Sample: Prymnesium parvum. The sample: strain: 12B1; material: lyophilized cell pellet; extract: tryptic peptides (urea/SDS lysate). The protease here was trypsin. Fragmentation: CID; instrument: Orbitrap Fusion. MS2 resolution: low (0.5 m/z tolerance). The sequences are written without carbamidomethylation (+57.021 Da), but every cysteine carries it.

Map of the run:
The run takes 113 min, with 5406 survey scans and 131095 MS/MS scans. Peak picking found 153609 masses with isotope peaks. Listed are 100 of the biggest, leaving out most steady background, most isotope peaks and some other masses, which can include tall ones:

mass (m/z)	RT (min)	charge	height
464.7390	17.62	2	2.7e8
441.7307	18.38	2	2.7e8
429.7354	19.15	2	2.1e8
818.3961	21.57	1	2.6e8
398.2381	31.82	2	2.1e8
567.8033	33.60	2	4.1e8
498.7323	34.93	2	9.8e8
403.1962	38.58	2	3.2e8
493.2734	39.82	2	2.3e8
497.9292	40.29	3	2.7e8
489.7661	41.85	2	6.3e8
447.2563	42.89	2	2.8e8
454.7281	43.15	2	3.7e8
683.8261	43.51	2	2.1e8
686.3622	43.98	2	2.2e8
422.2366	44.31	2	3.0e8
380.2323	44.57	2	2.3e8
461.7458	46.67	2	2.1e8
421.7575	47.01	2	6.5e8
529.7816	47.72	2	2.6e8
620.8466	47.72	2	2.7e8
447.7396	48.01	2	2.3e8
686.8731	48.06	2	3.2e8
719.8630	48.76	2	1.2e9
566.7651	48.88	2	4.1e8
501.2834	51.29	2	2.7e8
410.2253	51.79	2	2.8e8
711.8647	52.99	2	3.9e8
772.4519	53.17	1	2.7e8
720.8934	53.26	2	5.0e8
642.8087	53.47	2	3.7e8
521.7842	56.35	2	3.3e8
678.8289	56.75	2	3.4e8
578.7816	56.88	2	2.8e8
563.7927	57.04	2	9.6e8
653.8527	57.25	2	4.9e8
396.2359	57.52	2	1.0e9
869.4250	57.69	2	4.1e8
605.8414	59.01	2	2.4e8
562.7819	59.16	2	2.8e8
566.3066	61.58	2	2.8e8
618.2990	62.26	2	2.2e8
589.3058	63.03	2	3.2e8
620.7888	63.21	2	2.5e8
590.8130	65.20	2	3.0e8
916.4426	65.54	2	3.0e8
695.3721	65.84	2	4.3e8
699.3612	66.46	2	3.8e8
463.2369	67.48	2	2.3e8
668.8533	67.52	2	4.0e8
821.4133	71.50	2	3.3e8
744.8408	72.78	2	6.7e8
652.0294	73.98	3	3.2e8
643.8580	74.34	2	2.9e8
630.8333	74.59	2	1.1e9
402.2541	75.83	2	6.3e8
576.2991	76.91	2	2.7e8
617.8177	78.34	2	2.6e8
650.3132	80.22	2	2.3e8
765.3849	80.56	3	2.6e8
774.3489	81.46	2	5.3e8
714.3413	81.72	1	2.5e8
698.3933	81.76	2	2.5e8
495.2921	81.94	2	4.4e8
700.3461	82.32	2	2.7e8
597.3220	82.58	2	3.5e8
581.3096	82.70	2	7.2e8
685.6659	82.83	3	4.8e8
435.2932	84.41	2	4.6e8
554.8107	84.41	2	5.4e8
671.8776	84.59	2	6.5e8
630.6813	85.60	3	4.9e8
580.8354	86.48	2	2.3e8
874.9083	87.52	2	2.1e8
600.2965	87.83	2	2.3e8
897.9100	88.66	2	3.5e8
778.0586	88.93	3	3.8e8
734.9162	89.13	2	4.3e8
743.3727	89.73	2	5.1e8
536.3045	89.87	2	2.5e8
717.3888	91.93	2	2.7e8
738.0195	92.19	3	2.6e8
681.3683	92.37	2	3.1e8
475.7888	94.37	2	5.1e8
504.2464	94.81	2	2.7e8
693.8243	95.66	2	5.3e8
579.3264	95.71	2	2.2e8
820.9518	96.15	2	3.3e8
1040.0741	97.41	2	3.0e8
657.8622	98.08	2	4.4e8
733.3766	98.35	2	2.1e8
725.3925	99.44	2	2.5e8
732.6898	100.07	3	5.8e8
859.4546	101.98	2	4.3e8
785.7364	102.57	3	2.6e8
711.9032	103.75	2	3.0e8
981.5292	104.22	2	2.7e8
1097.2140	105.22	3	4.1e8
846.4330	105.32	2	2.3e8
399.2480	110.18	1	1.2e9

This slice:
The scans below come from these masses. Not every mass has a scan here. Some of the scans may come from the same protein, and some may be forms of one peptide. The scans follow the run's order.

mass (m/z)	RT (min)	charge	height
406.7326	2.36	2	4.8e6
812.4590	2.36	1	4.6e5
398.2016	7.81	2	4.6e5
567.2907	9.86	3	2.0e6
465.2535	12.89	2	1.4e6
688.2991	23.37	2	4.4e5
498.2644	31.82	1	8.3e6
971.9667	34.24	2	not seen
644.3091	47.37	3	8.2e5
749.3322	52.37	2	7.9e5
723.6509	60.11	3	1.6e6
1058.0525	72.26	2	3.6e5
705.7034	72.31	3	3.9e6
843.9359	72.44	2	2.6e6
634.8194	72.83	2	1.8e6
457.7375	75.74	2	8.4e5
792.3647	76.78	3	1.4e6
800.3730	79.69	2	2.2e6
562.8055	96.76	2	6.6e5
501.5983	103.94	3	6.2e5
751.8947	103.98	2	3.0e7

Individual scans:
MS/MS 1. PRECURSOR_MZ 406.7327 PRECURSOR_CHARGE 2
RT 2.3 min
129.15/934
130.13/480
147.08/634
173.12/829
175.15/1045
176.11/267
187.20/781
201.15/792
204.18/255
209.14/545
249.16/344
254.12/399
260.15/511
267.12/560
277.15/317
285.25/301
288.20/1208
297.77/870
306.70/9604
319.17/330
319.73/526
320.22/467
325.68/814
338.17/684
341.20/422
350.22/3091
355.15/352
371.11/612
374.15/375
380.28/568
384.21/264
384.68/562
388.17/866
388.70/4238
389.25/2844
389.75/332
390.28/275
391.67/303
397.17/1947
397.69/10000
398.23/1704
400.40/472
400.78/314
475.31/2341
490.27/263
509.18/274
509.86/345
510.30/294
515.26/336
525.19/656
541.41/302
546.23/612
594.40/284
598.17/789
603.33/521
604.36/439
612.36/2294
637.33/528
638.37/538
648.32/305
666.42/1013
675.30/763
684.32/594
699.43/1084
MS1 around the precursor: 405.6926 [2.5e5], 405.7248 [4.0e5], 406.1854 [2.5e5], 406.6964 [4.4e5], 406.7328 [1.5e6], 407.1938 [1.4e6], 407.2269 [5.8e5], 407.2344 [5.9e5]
What it could be:
1. LSHSQLK (0.99)
Matched peaks: 129.15 [y1-H2O], 147.08 [y1], 173.12 [a2], 201.15 [b2], 260.15 [y2], 297.77 [y5-H2O++], 306.70 [y5++], 320.22 [b3-H2O], 338.17 [b3], 350.22 [y6++], 388.17 [y3], 397.69 [precursor-H2O++], 475.31 [y4], 594.40 [y5-H2O], 612.36 [y5], 648.32 [b6-H2O], 666.42 [b6], 699.43 [y6]

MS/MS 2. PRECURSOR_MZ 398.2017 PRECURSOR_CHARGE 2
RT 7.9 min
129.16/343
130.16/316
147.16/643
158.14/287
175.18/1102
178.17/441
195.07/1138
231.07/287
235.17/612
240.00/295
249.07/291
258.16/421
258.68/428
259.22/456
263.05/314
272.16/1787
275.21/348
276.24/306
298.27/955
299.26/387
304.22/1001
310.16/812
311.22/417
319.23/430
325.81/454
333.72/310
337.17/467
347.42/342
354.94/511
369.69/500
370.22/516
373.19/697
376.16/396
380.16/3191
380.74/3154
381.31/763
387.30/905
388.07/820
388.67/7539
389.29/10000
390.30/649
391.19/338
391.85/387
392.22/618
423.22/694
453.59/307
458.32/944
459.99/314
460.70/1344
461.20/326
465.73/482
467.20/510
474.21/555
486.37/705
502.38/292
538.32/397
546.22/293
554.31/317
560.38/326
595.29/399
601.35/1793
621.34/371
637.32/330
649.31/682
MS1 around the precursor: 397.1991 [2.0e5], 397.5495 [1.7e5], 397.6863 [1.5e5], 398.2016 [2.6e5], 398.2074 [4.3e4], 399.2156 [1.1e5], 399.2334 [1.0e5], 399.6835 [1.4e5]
What it could be:
1. GHDLPEK (0.95)
Matched peaks: 129.16 [y1-H2O], 147.16 [y1], 195.07 [b2], 258.16 [y2-H2O], 310.16 [b3], 373.19 [y3], 389.29 [precursor-H2O++], 423.22 [b4], 486.37 [y4], 601.35 [y5], 649.31 [b6]

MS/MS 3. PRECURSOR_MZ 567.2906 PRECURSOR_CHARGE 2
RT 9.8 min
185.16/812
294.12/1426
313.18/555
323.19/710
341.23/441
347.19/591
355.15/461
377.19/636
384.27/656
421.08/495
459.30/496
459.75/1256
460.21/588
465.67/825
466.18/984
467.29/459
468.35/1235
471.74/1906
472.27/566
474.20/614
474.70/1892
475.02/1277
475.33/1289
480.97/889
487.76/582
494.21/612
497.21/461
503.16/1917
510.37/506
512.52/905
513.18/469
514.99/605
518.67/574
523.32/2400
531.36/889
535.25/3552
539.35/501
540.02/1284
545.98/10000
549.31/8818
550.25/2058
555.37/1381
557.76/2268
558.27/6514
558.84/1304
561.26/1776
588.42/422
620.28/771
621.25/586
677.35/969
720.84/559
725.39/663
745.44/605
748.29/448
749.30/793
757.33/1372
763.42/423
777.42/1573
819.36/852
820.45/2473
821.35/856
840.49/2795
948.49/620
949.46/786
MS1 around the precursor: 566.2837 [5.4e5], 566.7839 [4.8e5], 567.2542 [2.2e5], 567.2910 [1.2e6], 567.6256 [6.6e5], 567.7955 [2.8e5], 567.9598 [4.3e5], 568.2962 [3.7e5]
What it could be:
1. LAAGTGASQTEK (0.55)
Matched peaks: 185.16 [b2], 313.18 [b4], 377.19 [y3], 475.33 [y10++], 558.27 [precursor-H2O++], 757.33 [b9], 840.49 [b10-H2O], 949.46 [y10]

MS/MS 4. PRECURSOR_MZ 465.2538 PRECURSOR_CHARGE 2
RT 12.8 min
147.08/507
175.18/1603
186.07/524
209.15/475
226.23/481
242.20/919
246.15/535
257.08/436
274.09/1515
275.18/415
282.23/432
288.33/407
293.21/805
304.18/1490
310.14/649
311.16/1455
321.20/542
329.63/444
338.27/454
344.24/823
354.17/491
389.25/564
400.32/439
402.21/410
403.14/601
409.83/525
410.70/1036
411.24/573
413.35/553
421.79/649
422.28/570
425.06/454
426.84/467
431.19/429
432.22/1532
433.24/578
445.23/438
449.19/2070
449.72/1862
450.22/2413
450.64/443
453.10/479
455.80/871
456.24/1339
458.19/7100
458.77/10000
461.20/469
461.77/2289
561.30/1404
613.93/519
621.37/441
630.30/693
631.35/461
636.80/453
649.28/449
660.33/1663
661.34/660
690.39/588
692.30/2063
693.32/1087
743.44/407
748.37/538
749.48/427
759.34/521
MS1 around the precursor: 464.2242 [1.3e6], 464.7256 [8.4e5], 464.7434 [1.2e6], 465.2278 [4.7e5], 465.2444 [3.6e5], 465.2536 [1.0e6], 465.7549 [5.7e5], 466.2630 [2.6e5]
What it could be: no reliable match

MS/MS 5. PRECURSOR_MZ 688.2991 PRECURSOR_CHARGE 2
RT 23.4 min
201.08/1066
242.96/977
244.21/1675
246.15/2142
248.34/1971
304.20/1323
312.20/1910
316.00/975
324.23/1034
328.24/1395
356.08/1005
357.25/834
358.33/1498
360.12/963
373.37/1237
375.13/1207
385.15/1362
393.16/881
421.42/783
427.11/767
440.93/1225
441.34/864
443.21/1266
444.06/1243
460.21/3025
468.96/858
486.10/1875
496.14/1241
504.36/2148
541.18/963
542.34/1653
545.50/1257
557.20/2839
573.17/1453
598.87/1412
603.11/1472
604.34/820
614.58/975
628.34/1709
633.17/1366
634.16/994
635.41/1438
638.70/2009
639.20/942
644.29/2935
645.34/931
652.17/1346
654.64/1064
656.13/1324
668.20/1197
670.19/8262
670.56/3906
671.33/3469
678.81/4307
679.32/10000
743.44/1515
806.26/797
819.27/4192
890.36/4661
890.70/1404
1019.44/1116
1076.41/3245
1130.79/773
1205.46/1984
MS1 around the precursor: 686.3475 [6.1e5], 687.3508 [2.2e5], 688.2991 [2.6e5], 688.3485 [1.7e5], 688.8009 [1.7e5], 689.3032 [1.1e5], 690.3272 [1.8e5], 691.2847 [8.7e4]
What it could be:
1. VAEGEAEGEEEAR (0.99)
Matched peaks: 246.15 [y2], 375.13 [y3], 486.10 [b5], 504.36 [y4], 557.20 [b6], 633.17 [y5], 638.70 [y12++], 668.20 [b7-H2O], 679.32 [precursor-H2O++], 743.44 [b8], 819.27 [y7], 890.36 [y8], 1019.44 [y9], 1076.41 [y10], 1205.46 [y11]

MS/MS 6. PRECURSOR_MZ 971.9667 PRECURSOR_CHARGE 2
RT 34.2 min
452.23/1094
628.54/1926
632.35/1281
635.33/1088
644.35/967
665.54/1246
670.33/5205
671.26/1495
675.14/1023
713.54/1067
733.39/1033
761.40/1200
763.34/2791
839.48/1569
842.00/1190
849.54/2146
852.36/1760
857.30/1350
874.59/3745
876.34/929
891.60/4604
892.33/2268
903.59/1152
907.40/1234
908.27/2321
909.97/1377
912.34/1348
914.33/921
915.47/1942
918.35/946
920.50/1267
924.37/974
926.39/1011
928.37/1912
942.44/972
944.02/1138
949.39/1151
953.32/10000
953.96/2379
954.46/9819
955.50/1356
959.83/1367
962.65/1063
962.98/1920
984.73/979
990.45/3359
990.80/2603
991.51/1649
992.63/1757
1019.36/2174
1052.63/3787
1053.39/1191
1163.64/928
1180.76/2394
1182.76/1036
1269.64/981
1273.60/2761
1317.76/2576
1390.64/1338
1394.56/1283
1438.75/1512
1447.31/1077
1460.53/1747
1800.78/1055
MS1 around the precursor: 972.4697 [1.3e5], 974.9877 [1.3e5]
What it could be:
1. VQQQAAHQVPADASSYSR (0.90)
Matched peaks: 670.33 [y6], 671.26 [y6 M+1], 763.34 [b7], 839.48 [y8-NH3], 874.59 [b8-NH3], 891.60 [b8], 953.32 [y9], 962.98 [precursor-H2O++], 990.45 [b9], 1052.63 [y10], 1163.64 [y11-NH3], 1180.76 [y11], 1273.60 [b12], 1317.76 [y12]

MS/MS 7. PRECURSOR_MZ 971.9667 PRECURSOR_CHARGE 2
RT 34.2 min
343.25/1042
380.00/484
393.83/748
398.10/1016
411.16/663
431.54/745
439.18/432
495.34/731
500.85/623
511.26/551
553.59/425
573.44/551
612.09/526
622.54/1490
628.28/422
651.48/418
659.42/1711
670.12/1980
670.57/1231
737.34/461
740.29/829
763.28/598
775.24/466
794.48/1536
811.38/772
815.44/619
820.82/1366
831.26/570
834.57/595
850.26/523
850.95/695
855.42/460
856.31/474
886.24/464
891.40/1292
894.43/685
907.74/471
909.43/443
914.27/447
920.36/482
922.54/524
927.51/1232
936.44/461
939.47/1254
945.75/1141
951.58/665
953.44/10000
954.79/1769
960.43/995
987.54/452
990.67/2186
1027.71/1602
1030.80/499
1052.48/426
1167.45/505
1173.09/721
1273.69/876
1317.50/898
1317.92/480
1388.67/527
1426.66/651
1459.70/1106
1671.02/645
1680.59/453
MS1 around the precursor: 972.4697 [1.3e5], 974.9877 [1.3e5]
Same precursor as scan 6 and at about the same time. Shared peaks include scan 6's b7, b8, b9, b12, y6, y9, y10 and y12.
What it could be:
1. VQQQAAHQVPADASSYSR (0.99)
Matched peaks: 495.34 [y4-NH3], 659.42 [y12++], 670.12 [y6], 763.28 [b7], 794.48 [y15++], 856.31 [y8], 891.40 [b8], 922.54 [y17++], 936.44 [y9-NH3], 953.44 [y9], 990.67 [b9], 1052.48 [y10], 1273.69 [b12], 1317.50 [y12], 1388.67 [y13], 1459.70 [y14]

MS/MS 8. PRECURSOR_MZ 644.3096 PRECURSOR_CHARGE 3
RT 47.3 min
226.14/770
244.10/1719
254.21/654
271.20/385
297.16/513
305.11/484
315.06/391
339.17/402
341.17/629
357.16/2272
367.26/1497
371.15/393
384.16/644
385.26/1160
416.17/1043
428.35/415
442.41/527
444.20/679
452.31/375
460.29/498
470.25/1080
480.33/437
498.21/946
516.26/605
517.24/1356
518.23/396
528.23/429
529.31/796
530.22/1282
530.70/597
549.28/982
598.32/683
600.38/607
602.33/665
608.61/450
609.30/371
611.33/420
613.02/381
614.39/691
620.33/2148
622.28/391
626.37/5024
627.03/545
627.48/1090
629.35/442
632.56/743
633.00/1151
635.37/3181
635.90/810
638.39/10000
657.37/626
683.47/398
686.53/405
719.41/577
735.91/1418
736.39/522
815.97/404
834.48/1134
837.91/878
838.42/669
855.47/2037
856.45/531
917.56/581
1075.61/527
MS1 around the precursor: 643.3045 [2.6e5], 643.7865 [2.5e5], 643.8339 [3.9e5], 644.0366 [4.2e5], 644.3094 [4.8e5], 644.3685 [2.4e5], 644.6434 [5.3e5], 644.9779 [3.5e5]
What it could be:
1. QQGFGRPTPQDVAGDETK (0.99)
Matched peaks: 297.16 [b3-NH3], 444.20 [b4-NH3], 530.22 [y10++], 549.28 [y5], 602.33 [y6-H2O], 620.33 [y6], 629.35 [y12++], 638.39 [precursor-H2O+++], 657.37 [b6-NH3], 719.41 [y7], 735.91 [y14++], 834.48 [y8], 837.91 [y16++], 855.47 [b8-NH3], 856.45 [b8-NH3 M+1]

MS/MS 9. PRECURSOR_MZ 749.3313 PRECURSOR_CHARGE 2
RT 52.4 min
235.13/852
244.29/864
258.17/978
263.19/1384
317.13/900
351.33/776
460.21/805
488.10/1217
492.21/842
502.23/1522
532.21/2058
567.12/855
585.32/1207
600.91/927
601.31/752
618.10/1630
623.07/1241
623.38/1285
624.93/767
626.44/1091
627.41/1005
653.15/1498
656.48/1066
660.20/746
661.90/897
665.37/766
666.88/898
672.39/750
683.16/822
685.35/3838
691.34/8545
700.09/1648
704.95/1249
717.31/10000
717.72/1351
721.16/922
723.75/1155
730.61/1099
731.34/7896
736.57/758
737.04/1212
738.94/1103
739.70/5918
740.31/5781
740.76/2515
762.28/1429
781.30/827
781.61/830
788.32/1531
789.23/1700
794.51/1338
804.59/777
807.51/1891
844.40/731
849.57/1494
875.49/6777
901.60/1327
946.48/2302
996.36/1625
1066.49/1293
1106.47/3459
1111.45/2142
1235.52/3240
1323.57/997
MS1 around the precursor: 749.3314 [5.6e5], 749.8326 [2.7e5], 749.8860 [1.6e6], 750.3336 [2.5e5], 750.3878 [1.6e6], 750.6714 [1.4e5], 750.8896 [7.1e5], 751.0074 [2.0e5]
What it could be:
1. VYECASAGDLDAAR (0.99)
Matched peaks: 235.13 [a2], 263.19 [b2], 317.13 [y3], 623.38 [b5], 660.20 [y6], 700.09 [y13++], 717.31 [y7], 740.31 [precursor-H2O++], 781.30 [b7], 788.32 [y8], 875.49 [y9], 946.48 [y10], 1066.49 [b10], 1106.47 [y11], 1235.52 [y12], 1323.57 [b13]

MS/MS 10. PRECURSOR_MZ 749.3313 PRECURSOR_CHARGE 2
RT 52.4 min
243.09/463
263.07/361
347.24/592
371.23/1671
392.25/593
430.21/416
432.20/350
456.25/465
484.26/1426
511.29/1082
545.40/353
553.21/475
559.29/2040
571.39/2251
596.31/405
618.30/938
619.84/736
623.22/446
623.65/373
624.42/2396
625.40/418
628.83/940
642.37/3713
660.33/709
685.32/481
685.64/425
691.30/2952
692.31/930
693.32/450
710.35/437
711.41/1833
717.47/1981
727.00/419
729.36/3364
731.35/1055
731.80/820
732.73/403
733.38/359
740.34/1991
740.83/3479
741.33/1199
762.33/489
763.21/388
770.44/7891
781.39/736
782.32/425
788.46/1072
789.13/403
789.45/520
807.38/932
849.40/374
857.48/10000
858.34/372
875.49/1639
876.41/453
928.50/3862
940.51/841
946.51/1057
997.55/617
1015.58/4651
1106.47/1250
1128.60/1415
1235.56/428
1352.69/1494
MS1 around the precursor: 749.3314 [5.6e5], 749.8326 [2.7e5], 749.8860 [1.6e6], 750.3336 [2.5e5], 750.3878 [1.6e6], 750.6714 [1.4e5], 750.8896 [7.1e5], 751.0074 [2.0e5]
Same precursor as scan 9 and at about the same time. Recurring here: that scan's b7, y6, y7, y8, y9, y10, y11 and y12.
What it could be:
1. VYECASAGDLDAAR (0.99)
Matched peaks: 263.07 [b2], 392.25 [b3], 432.20 [y4], 545.40 [y5], 618.30 [y12++], 623.22 [b5], 642.37 [y6-H2O], 660.33 [y6], 710.35 [b6], 717.47 [y7], 740.34 [precursor-H2O++], 770.44 [y8-H2O], 781.39 [b7], 782.32 [b7 M+1], 788.46 [y8], 857.48 [y9-H2O], 858.34 [y9-H2O M+1], 875.49 [y9], 876.41 [y9 M+1], 928.50 [y10-H2O], 946.51 [y10], 1106.47 [y11], 1235.56 [y12]

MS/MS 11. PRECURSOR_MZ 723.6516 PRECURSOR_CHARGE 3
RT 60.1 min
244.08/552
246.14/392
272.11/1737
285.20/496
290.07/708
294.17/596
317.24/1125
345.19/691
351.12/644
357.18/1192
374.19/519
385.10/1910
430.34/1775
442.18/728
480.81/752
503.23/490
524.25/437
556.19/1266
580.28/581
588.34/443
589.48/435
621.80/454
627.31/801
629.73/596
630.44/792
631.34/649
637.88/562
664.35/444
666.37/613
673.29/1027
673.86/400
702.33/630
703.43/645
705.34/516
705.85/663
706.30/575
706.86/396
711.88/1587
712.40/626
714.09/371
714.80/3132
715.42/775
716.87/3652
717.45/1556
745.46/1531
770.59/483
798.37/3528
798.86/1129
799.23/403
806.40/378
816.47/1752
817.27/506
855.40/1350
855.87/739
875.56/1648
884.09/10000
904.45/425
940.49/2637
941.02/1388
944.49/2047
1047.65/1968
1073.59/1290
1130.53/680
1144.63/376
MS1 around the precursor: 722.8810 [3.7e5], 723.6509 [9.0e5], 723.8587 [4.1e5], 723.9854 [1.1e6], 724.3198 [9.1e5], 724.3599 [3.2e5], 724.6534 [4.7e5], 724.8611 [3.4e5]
What it could be:
1. ECIGNYSADAQKEDQDLGR (0.99)
Matched peaks: 272.11 [b2-H2O], 290.07 [b2], 345.19 [y3], 385.10 [b3-H2O], 556.19 [b5-H2O], 580.28 [y10++], 588.34 [y5], 627.31 [y17+++], 637.88 [y11++], 673.29 [y12++], 703.43 [y6], 716.87 [y13++], 798.37 [y14++], 806.40 [b7-H2O], 855.40 [y15++ or b15++], 884.09 [y16++], 940.49 [y17++]

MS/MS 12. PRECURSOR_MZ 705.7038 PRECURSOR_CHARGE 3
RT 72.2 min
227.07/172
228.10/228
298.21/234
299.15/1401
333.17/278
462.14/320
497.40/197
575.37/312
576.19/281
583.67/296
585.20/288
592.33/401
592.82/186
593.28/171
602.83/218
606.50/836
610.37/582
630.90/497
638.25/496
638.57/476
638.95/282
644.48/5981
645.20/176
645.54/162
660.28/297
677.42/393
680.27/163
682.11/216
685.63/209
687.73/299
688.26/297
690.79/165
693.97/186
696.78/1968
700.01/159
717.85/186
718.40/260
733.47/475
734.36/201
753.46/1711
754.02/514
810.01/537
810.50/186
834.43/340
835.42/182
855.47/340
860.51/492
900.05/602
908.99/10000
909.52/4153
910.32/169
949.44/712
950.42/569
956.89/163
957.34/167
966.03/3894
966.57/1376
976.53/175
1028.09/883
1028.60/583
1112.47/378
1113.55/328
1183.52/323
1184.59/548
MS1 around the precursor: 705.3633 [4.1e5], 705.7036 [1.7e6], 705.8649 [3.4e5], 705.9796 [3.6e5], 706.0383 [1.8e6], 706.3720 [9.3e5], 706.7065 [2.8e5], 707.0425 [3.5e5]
What it could be:
1. ALNPTLADDYQRPSVVVEK (0.99)
Matched peaks: 299.15 [b3], 592.33 [b6-H2O], 602.83 [y10++], 606.50 [y16+++], 610.37 [b6], 644.48 [y17+++], 753.46 [y13++], 810.01 [y14++], 860.51 [y15++], 908.99 [y16++], 966.03 [y17++], 1184.59 [b11-H2O]

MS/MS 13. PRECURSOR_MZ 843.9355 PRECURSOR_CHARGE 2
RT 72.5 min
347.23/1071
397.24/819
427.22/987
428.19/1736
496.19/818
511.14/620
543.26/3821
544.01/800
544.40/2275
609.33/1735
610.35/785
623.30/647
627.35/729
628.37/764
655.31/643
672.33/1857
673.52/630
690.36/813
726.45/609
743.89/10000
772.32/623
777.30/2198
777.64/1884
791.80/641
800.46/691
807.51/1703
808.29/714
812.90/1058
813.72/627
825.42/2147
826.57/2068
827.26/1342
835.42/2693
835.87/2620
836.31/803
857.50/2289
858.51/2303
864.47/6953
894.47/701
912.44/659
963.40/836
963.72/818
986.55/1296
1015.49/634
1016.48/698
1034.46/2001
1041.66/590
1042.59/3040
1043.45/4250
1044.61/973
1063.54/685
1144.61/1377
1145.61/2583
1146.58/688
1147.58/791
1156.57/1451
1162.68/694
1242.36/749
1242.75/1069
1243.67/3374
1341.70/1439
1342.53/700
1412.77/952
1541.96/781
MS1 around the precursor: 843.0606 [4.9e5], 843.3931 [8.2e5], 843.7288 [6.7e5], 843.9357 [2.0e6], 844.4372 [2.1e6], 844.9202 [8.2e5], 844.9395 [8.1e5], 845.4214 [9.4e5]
What it could be:
1. LMTVSLGQGQEPVAEK (0.99)
Matched peaks: 347.23 [y3], 427.22 [b4-H2O], 428.19 [y4-H2O or b4-NH3], 543.26 [y5], 627.35 [b6-H2O], 628.37 [b6-NH3], 655.31 [y6-NH3], 672.33 [y6], 673.52 [y6 M+1], 800.46 [y7], 857.50 [y8], 1015.49 [b10], 1042.59 [y10], 1144.61 [b11], 1242.75 [y12], 1341.70 [y13], 1342.53 [y13 M+1]

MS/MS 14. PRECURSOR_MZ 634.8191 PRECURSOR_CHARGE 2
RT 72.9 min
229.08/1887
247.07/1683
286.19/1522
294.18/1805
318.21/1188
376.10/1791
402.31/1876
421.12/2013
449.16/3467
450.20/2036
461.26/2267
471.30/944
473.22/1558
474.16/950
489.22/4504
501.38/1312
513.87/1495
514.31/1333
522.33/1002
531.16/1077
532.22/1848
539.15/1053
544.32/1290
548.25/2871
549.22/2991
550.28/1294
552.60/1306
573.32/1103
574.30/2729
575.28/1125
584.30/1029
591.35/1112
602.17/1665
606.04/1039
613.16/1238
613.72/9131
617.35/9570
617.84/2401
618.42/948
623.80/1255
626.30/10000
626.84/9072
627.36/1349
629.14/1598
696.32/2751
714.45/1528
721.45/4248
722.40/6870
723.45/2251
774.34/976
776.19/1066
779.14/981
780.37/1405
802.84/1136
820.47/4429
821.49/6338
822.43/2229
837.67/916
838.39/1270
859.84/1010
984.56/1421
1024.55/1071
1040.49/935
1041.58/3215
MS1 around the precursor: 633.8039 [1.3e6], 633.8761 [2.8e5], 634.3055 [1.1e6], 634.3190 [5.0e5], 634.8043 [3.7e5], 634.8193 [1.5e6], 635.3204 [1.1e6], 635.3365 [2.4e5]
What it could be:
1. NNGYVFTANLR (0.99)
Matched peaks: 229.08 [b2], 286.19 [b3], 402.31 [y3], 421.12 [a4], 449.16 [b4], 473.22 [y4], 548.25 [b5], 574.30 [y5], 575.28 [y5 M+1], 626.30 [precursor-H2O++], 721.45 [y6], 820.47 [y7], 1040.49 [y9]

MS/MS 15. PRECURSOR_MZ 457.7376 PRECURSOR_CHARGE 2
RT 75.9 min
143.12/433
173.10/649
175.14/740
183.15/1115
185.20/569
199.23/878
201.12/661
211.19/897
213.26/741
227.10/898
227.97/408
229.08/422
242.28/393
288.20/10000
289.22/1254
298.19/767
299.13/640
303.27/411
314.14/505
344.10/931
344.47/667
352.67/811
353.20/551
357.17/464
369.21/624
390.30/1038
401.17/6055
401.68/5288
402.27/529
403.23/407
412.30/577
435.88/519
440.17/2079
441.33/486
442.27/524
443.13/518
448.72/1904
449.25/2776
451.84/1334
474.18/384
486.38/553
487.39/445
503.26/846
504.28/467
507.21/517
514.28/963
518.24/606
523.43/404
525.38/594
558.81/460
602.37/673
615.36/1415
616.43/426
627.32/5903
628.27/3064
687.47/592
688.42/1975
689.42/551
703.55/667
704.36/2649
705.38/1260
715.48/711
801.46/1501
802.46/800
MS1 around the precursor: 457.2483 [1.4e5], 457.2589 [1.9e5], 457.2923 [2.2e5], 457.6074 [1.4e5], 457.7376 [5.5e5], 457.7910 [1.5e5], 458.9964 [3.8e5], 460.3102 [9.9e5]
What it could be:
1. IPWDDLR (0.90)
Matched peaks: 175.14 [y1], 183.15 [a2], 211.19 [b2], 288.20 [y2], 352.67 [y5++], 369.21 [a3], 401.17 [y6++], 403.23 [y3], 448.72 [precursor-H2O++], 518.24 [y4], 627.32 [b5], 628.27 [b5 M+1], 704.36 [y5], 705.38 [y5 M+1], 801.46 [y6], 802.46 [y6 M+1]

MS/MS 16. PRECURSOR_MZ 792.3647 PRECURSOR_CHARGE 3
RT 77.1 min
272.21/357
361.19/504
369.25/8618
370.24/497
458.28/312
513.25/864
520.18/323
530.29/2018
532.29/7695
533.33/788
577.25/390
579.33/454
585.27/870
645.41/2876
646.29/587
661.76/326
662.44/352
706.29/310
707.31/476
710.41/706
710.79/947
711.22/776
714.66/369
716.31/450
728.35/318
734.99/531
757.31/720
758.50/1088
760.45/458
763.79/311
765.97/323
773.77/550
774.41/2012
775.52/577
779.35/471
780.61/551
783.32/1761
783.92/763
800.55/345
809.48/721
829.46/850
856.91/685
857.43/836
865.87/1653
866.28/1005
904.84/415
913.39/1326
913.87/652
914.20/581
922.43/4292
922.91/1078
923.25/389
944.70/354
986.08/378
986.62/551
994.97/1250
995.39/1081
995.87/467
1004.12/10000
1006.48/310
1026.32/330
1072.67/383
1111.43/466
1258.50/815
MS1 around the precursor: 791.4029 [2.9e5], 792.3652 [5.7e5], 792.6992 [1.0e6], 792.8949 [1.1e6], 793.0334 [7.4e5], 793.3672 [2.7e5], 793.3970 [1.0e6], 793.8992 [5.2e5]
What it could be:
1. SVADHQNYGDESGADALLYPPR (0.90)
Matched peaks: 272.21 [y2], 369.25 [y3], 370.24 [y3 M+1], 458.28 [b8++], 532.29 [y4], 533.33 [y4 M+1], 645.41 [y5], 646.29 [y5 M+1], 716.31 [b14++], 758.50 [y6], 773.77 [b15++], 809.48 [b16++], 829.46 [y7], 865.87 [b17++], 913.39 [b18-H2O++], 922.43 [b18++], 994.97 [b19-H2O++], 1004.12 [b19++], 1072.67 [y10]

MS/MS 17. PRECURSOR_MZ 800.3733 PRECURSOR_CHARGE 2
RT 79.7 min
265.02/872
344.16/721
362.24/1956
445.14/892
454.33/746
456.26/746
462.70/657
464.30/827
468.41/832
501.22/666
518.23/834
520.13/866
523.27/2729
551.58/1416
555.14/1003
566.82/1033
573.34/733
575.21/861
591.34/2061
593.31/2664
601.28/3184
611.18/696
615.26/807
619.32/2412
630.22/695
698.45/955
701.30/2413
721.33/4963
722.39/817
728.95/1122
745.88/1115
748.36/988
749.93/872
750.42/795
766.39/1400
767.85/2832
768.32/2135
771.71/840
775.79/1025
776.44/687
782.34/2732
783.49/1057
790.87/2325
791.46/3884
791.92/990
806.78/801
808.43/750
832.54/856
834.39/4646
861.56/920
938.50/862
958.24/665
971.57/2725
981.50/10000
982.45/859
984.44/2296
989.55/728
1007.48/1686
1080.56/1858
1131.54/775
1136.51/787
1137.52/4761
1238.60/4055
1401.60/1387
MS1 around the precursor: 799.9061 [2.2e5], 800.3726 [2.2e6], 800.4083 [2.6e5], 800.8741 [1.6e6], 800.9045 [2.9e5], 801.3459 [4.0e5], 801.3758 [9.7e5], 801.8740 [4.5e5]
What it could be:
1. TPYTGVFLQECER (0.98)
Matched peaks: 344.16 [b3-H2O], 362.24 [b3], 445.14 [b4-H2O], 464.30 [y3], 520.13 [b5], 575.21 [y4-H2O], 591.34 [a6], 593.31 [y4], 601.28 [b6-H2O], 619.32 [b6], 701.30 [y11++], 721.33 [y5], 722.39 [y5 M+1], 748.36 [b7-H2O], 749.93 [y12++], 766.39 [b7], 791.46 [precursor-H2O++], 834.39 [y6], 861.56 [b8-H2O], 981.50 [y7], 982.45 [y7 M+1], 989.55 [b9-H2O], 1007.48 [b9], 1080.56 [y8], 1136.51 [b10], 1137.52 [y9], 1238.60 [y10], 1401.60 [y11]

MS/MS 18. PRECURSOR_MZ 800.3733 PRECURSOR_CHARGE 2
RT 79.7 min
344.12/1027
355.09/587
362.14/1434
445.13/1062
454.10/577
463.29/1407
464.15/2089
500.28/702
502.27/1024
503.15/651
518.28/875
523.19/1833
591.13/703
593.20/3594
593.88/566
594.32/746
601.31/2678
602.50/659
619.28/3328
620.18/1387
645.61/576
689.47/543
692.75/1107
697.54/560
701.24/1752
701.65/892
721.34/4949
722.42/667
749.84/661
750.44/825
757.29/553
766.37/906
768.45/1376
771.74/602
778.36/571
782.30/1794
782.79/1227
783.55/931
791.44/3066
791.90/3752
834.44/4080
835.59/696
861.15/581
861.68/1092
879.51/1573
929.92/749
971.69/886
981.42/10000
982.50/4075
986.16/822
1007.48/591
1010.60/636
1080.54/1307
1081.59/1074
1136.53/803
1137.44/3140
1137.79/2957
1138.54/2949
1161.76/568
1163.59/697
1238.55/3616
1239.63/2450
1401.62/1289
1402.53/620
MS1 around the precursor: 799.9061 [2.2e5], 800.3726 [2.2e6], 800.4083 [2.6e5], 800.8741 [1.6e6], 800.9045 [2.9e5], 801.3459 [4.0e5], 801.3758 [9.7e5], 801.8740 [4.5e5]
The same precursor as scan 17 and at about the same time. The peaks in common include scan 17's y6, y7, y8, y9, y10, y11, y11++ and y12++.
What it could be:
1. TPYTGVFLQECER (0.99)
Matched peaks: 344.12 [b3-H2O], 362.14 [b3], 445.13 [b4-H2O], 463.29 [b4], 464.15 [y3], 502.27 [b5-H2O], 593.20 [y4], 601.31 [b6-H2O], 602.50 [b6-H2O M+1], 619.28 [b6], 620.18 [b6 M+1], 701.24 [y11++], 721.34 [y5], 722.42 [y5 M+1], 749.84 [y12++], 766.37 [b7], 791.44 [precursor-H2O++], 834.44 [y6], 835.59 [y6 M+1], 879.51 [b8], 981.42 [y7], 982.50 [y7 M+1], 1007.48 [b9], 1080.54 [y8], 1081.59 [y8 M+1], 1136.53 [b10], 1137.44 [y9], 1238.55 [y10], 1239.63 [y10 M+1], 1401.62 [y11], 1402.53 [y11 M+1]

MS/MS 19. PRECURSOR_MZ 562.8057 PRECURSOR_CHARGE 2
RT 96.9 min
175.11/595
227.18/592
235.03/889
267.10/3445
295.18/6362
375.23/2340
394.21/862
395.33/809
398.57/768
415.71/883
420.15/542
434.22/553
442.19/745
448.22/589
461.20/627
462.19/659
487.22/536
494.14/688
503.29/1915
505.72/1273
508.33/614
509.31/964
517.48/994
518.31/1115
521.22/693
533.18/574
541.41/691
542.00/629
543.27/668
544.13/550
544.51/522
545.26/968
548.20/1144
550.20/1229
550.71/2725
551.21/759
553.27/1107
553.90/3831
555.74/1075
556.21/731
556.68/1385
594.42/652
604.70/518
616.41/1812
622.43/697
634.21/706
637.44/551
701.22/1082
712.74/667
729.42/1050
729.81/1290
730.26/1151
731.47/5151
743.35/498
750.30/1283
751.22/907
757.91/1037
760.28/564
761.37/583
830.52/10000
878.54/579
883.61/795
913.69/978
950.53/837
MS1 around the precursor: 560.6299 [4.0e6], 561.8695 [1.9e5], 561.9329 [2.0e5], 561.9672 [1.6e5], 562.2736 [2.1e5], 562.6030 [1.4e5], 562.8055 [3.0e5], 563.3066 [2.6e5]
What it could be:
1. FFVDLQSIR (0.99)
Matched peaks: 175.11 [y1], 267.10 [a2], 295.18 [b2], 375.23 [y3], 394.21 [b3], 415.71 [y7++], 503.29 [y4], 509.31 [b4], 553.90 [precursor-H2O++], 594.42 [a5], 616.41 [y5], 622.43 [b5], 731.47 [y6], 750.30 [b6], 830.52 [y7], 950.53 [b8]

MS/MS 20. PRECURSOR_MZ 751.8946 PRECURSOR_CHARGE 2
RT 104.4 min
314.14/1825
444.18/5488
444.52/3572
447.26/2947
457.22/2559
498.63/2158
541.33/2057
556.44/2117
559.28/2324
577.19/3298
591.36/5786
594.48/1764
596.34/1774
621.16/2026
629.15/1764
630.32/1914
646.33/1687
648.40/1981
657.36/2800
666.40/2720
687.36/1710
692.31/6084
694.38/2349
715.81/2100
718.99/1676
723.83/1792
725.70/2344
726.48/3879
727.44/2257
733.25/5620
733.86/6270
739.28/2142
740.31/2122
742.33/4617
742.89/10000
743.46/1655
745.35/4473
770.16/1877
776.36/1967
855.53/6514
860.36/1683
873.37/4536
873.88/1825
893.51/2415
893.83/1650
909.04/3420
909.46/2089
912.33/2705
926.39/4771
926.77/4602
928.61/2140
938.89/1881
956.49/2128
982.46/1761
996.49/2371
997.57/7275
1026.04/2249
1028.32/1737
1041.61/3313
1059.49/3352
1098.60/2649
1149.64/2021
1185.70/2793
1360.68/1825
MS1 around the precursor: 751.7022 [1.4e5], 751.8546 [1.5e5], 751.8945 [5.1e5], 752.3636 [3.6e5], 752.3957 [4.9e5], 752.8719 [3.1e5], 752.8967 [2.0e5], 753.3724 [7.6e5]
What it could be:
1. FGLSTAAYTFPSLK (0.99)
Matched peaks: 444.18 [y4], 559.28 [b6-H2O], 577.19 [b6], 591.36 [y5], 630.32 [b7-H2O], 648.40 [b7], 692.31 [y6], 742.89 [precursor-H2O++], 855.53 [y7], 909.46 [y8-NH3], 912.33 [b9], 926.39 [y8], 997.57 [y9], 1041.61 [b10-H2O], 1059.49 [b10], 1098.60 [y10], 1185.70 [y11]

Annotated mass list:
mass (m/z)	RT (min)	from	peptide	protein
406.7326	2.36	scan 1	LSHSQLK	Altered inheritance of mitochondria protein 24, mitochondrial (A0AB34J9F1)
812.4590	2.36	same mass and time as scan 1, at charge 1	LSHSQLK	Altered inheritance of mitochondria protein 24, mitochondrial (A0AB34J9F1)
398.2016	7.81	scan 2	GHDLPEK	EFHB C-terminal EF-hand domain-containing protein (A0AB34JDV2)
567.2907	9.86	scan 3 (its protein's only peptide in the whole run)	LAAGTGASQTEK (uncertain)	SAP domain-containing protein (A0AB34JY51), if the peptide is right (rests on one peptide)
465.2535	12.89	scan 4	unknown	-
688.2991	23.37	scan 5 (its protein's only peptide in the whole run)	VAEGEAEGEEEAR	ABC transporter domain-containing protein (A0AB34IGK4) (rests on one peptide)
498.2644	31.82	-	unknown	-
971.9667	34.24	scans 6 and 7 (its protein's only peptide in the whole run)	VQQQAAHQVPADASSYSR	Uncharacterized protein (A0AB34K1T7) (rests on one peptide)
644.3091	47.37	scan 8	QQGFGRPTPQDVAGDETK	EFHB C-terminal EF-hand domain-containing protein (A0AB34JDV2)
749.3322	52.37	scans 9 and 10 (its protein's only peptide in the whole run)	VYECASAGDLDAAR	Cysteine dioxygenase (A0AB34KAV0) (rests on one peptide)
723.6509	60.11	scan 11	ECIGNYSADAQKEDQDLGR	EFHB C-terminal EF-hand domain-containing protein (A0AB34JDV2)
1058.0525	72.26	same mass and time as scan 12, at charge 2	ALNPTLADDYQRPSVVVEK	EFHB C-terminal EF-hand domain-containing protein (A0AB34JDV2)
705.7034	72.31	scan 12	ALNPTLADDYQRPSVVVEK	EFHB C-terminal EF-hand domain-containing protein (A0AB34JDV2)
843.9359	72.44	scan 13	LMTVSLGQGQEPVAEK	Uncharacterized protein (A0AB34K876)
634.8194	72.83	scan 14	NNGYVFTANLR	Uncharacterized protein (A0AB34K876)
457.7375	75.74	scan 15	IPWDDLR	Uncharacterized protein (A0AB34K876)
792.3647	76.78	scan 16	SVADHQNYGDESGADALLYPPR	EFHB C-terminal EF-hand domain-containing protein (A0AB34JDV2)
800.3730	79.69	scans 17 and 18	TPYTGVFLQECER	Uncharacterized protein (A0AB34K876)
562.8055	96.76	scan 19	FFVDLQSIR	CBM20 domain-containing protein (A0AB34J3I5)
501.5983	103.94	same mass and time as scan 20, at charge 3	FGLSTAAYTFPSLK	Altered inheritance of mitochondria protein 24, mitochondrial (A0AB34J9F1)
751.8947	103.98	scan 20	FGLSTAAYTFPSLK	Altered inheritance of mitochondria protein 24, mitochondrial (A0AB34J9F1)

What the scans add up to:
- Scans 1 and 20: 2 peptides of Altered inheritance of mitochondria protein 24, mitochondrial (AB1Y20_002566, A0AB34J9F1). These scans cover residues 20-26 and 142-155 of its 197 residues.
- Scans 2, 8, 11, 12 and 16: 5 peptides of EFHB C-terminal EF-hand domain-containing protein (AB1Y20_023130, A0AB34JDV2). These scans cover residues 128-134, 137-154, 220-238, 284-302 and 334-355 of its 420 residues.
- Scans 13, 14, 15, 17 and 18: 4 peptides of Uncharacterized protein (AB1Y20_001598, A0AB34K876). These scans cover residues 3950-3965, 4116-4122, 4262-4274 and 4470-4480 of its 4575 residues.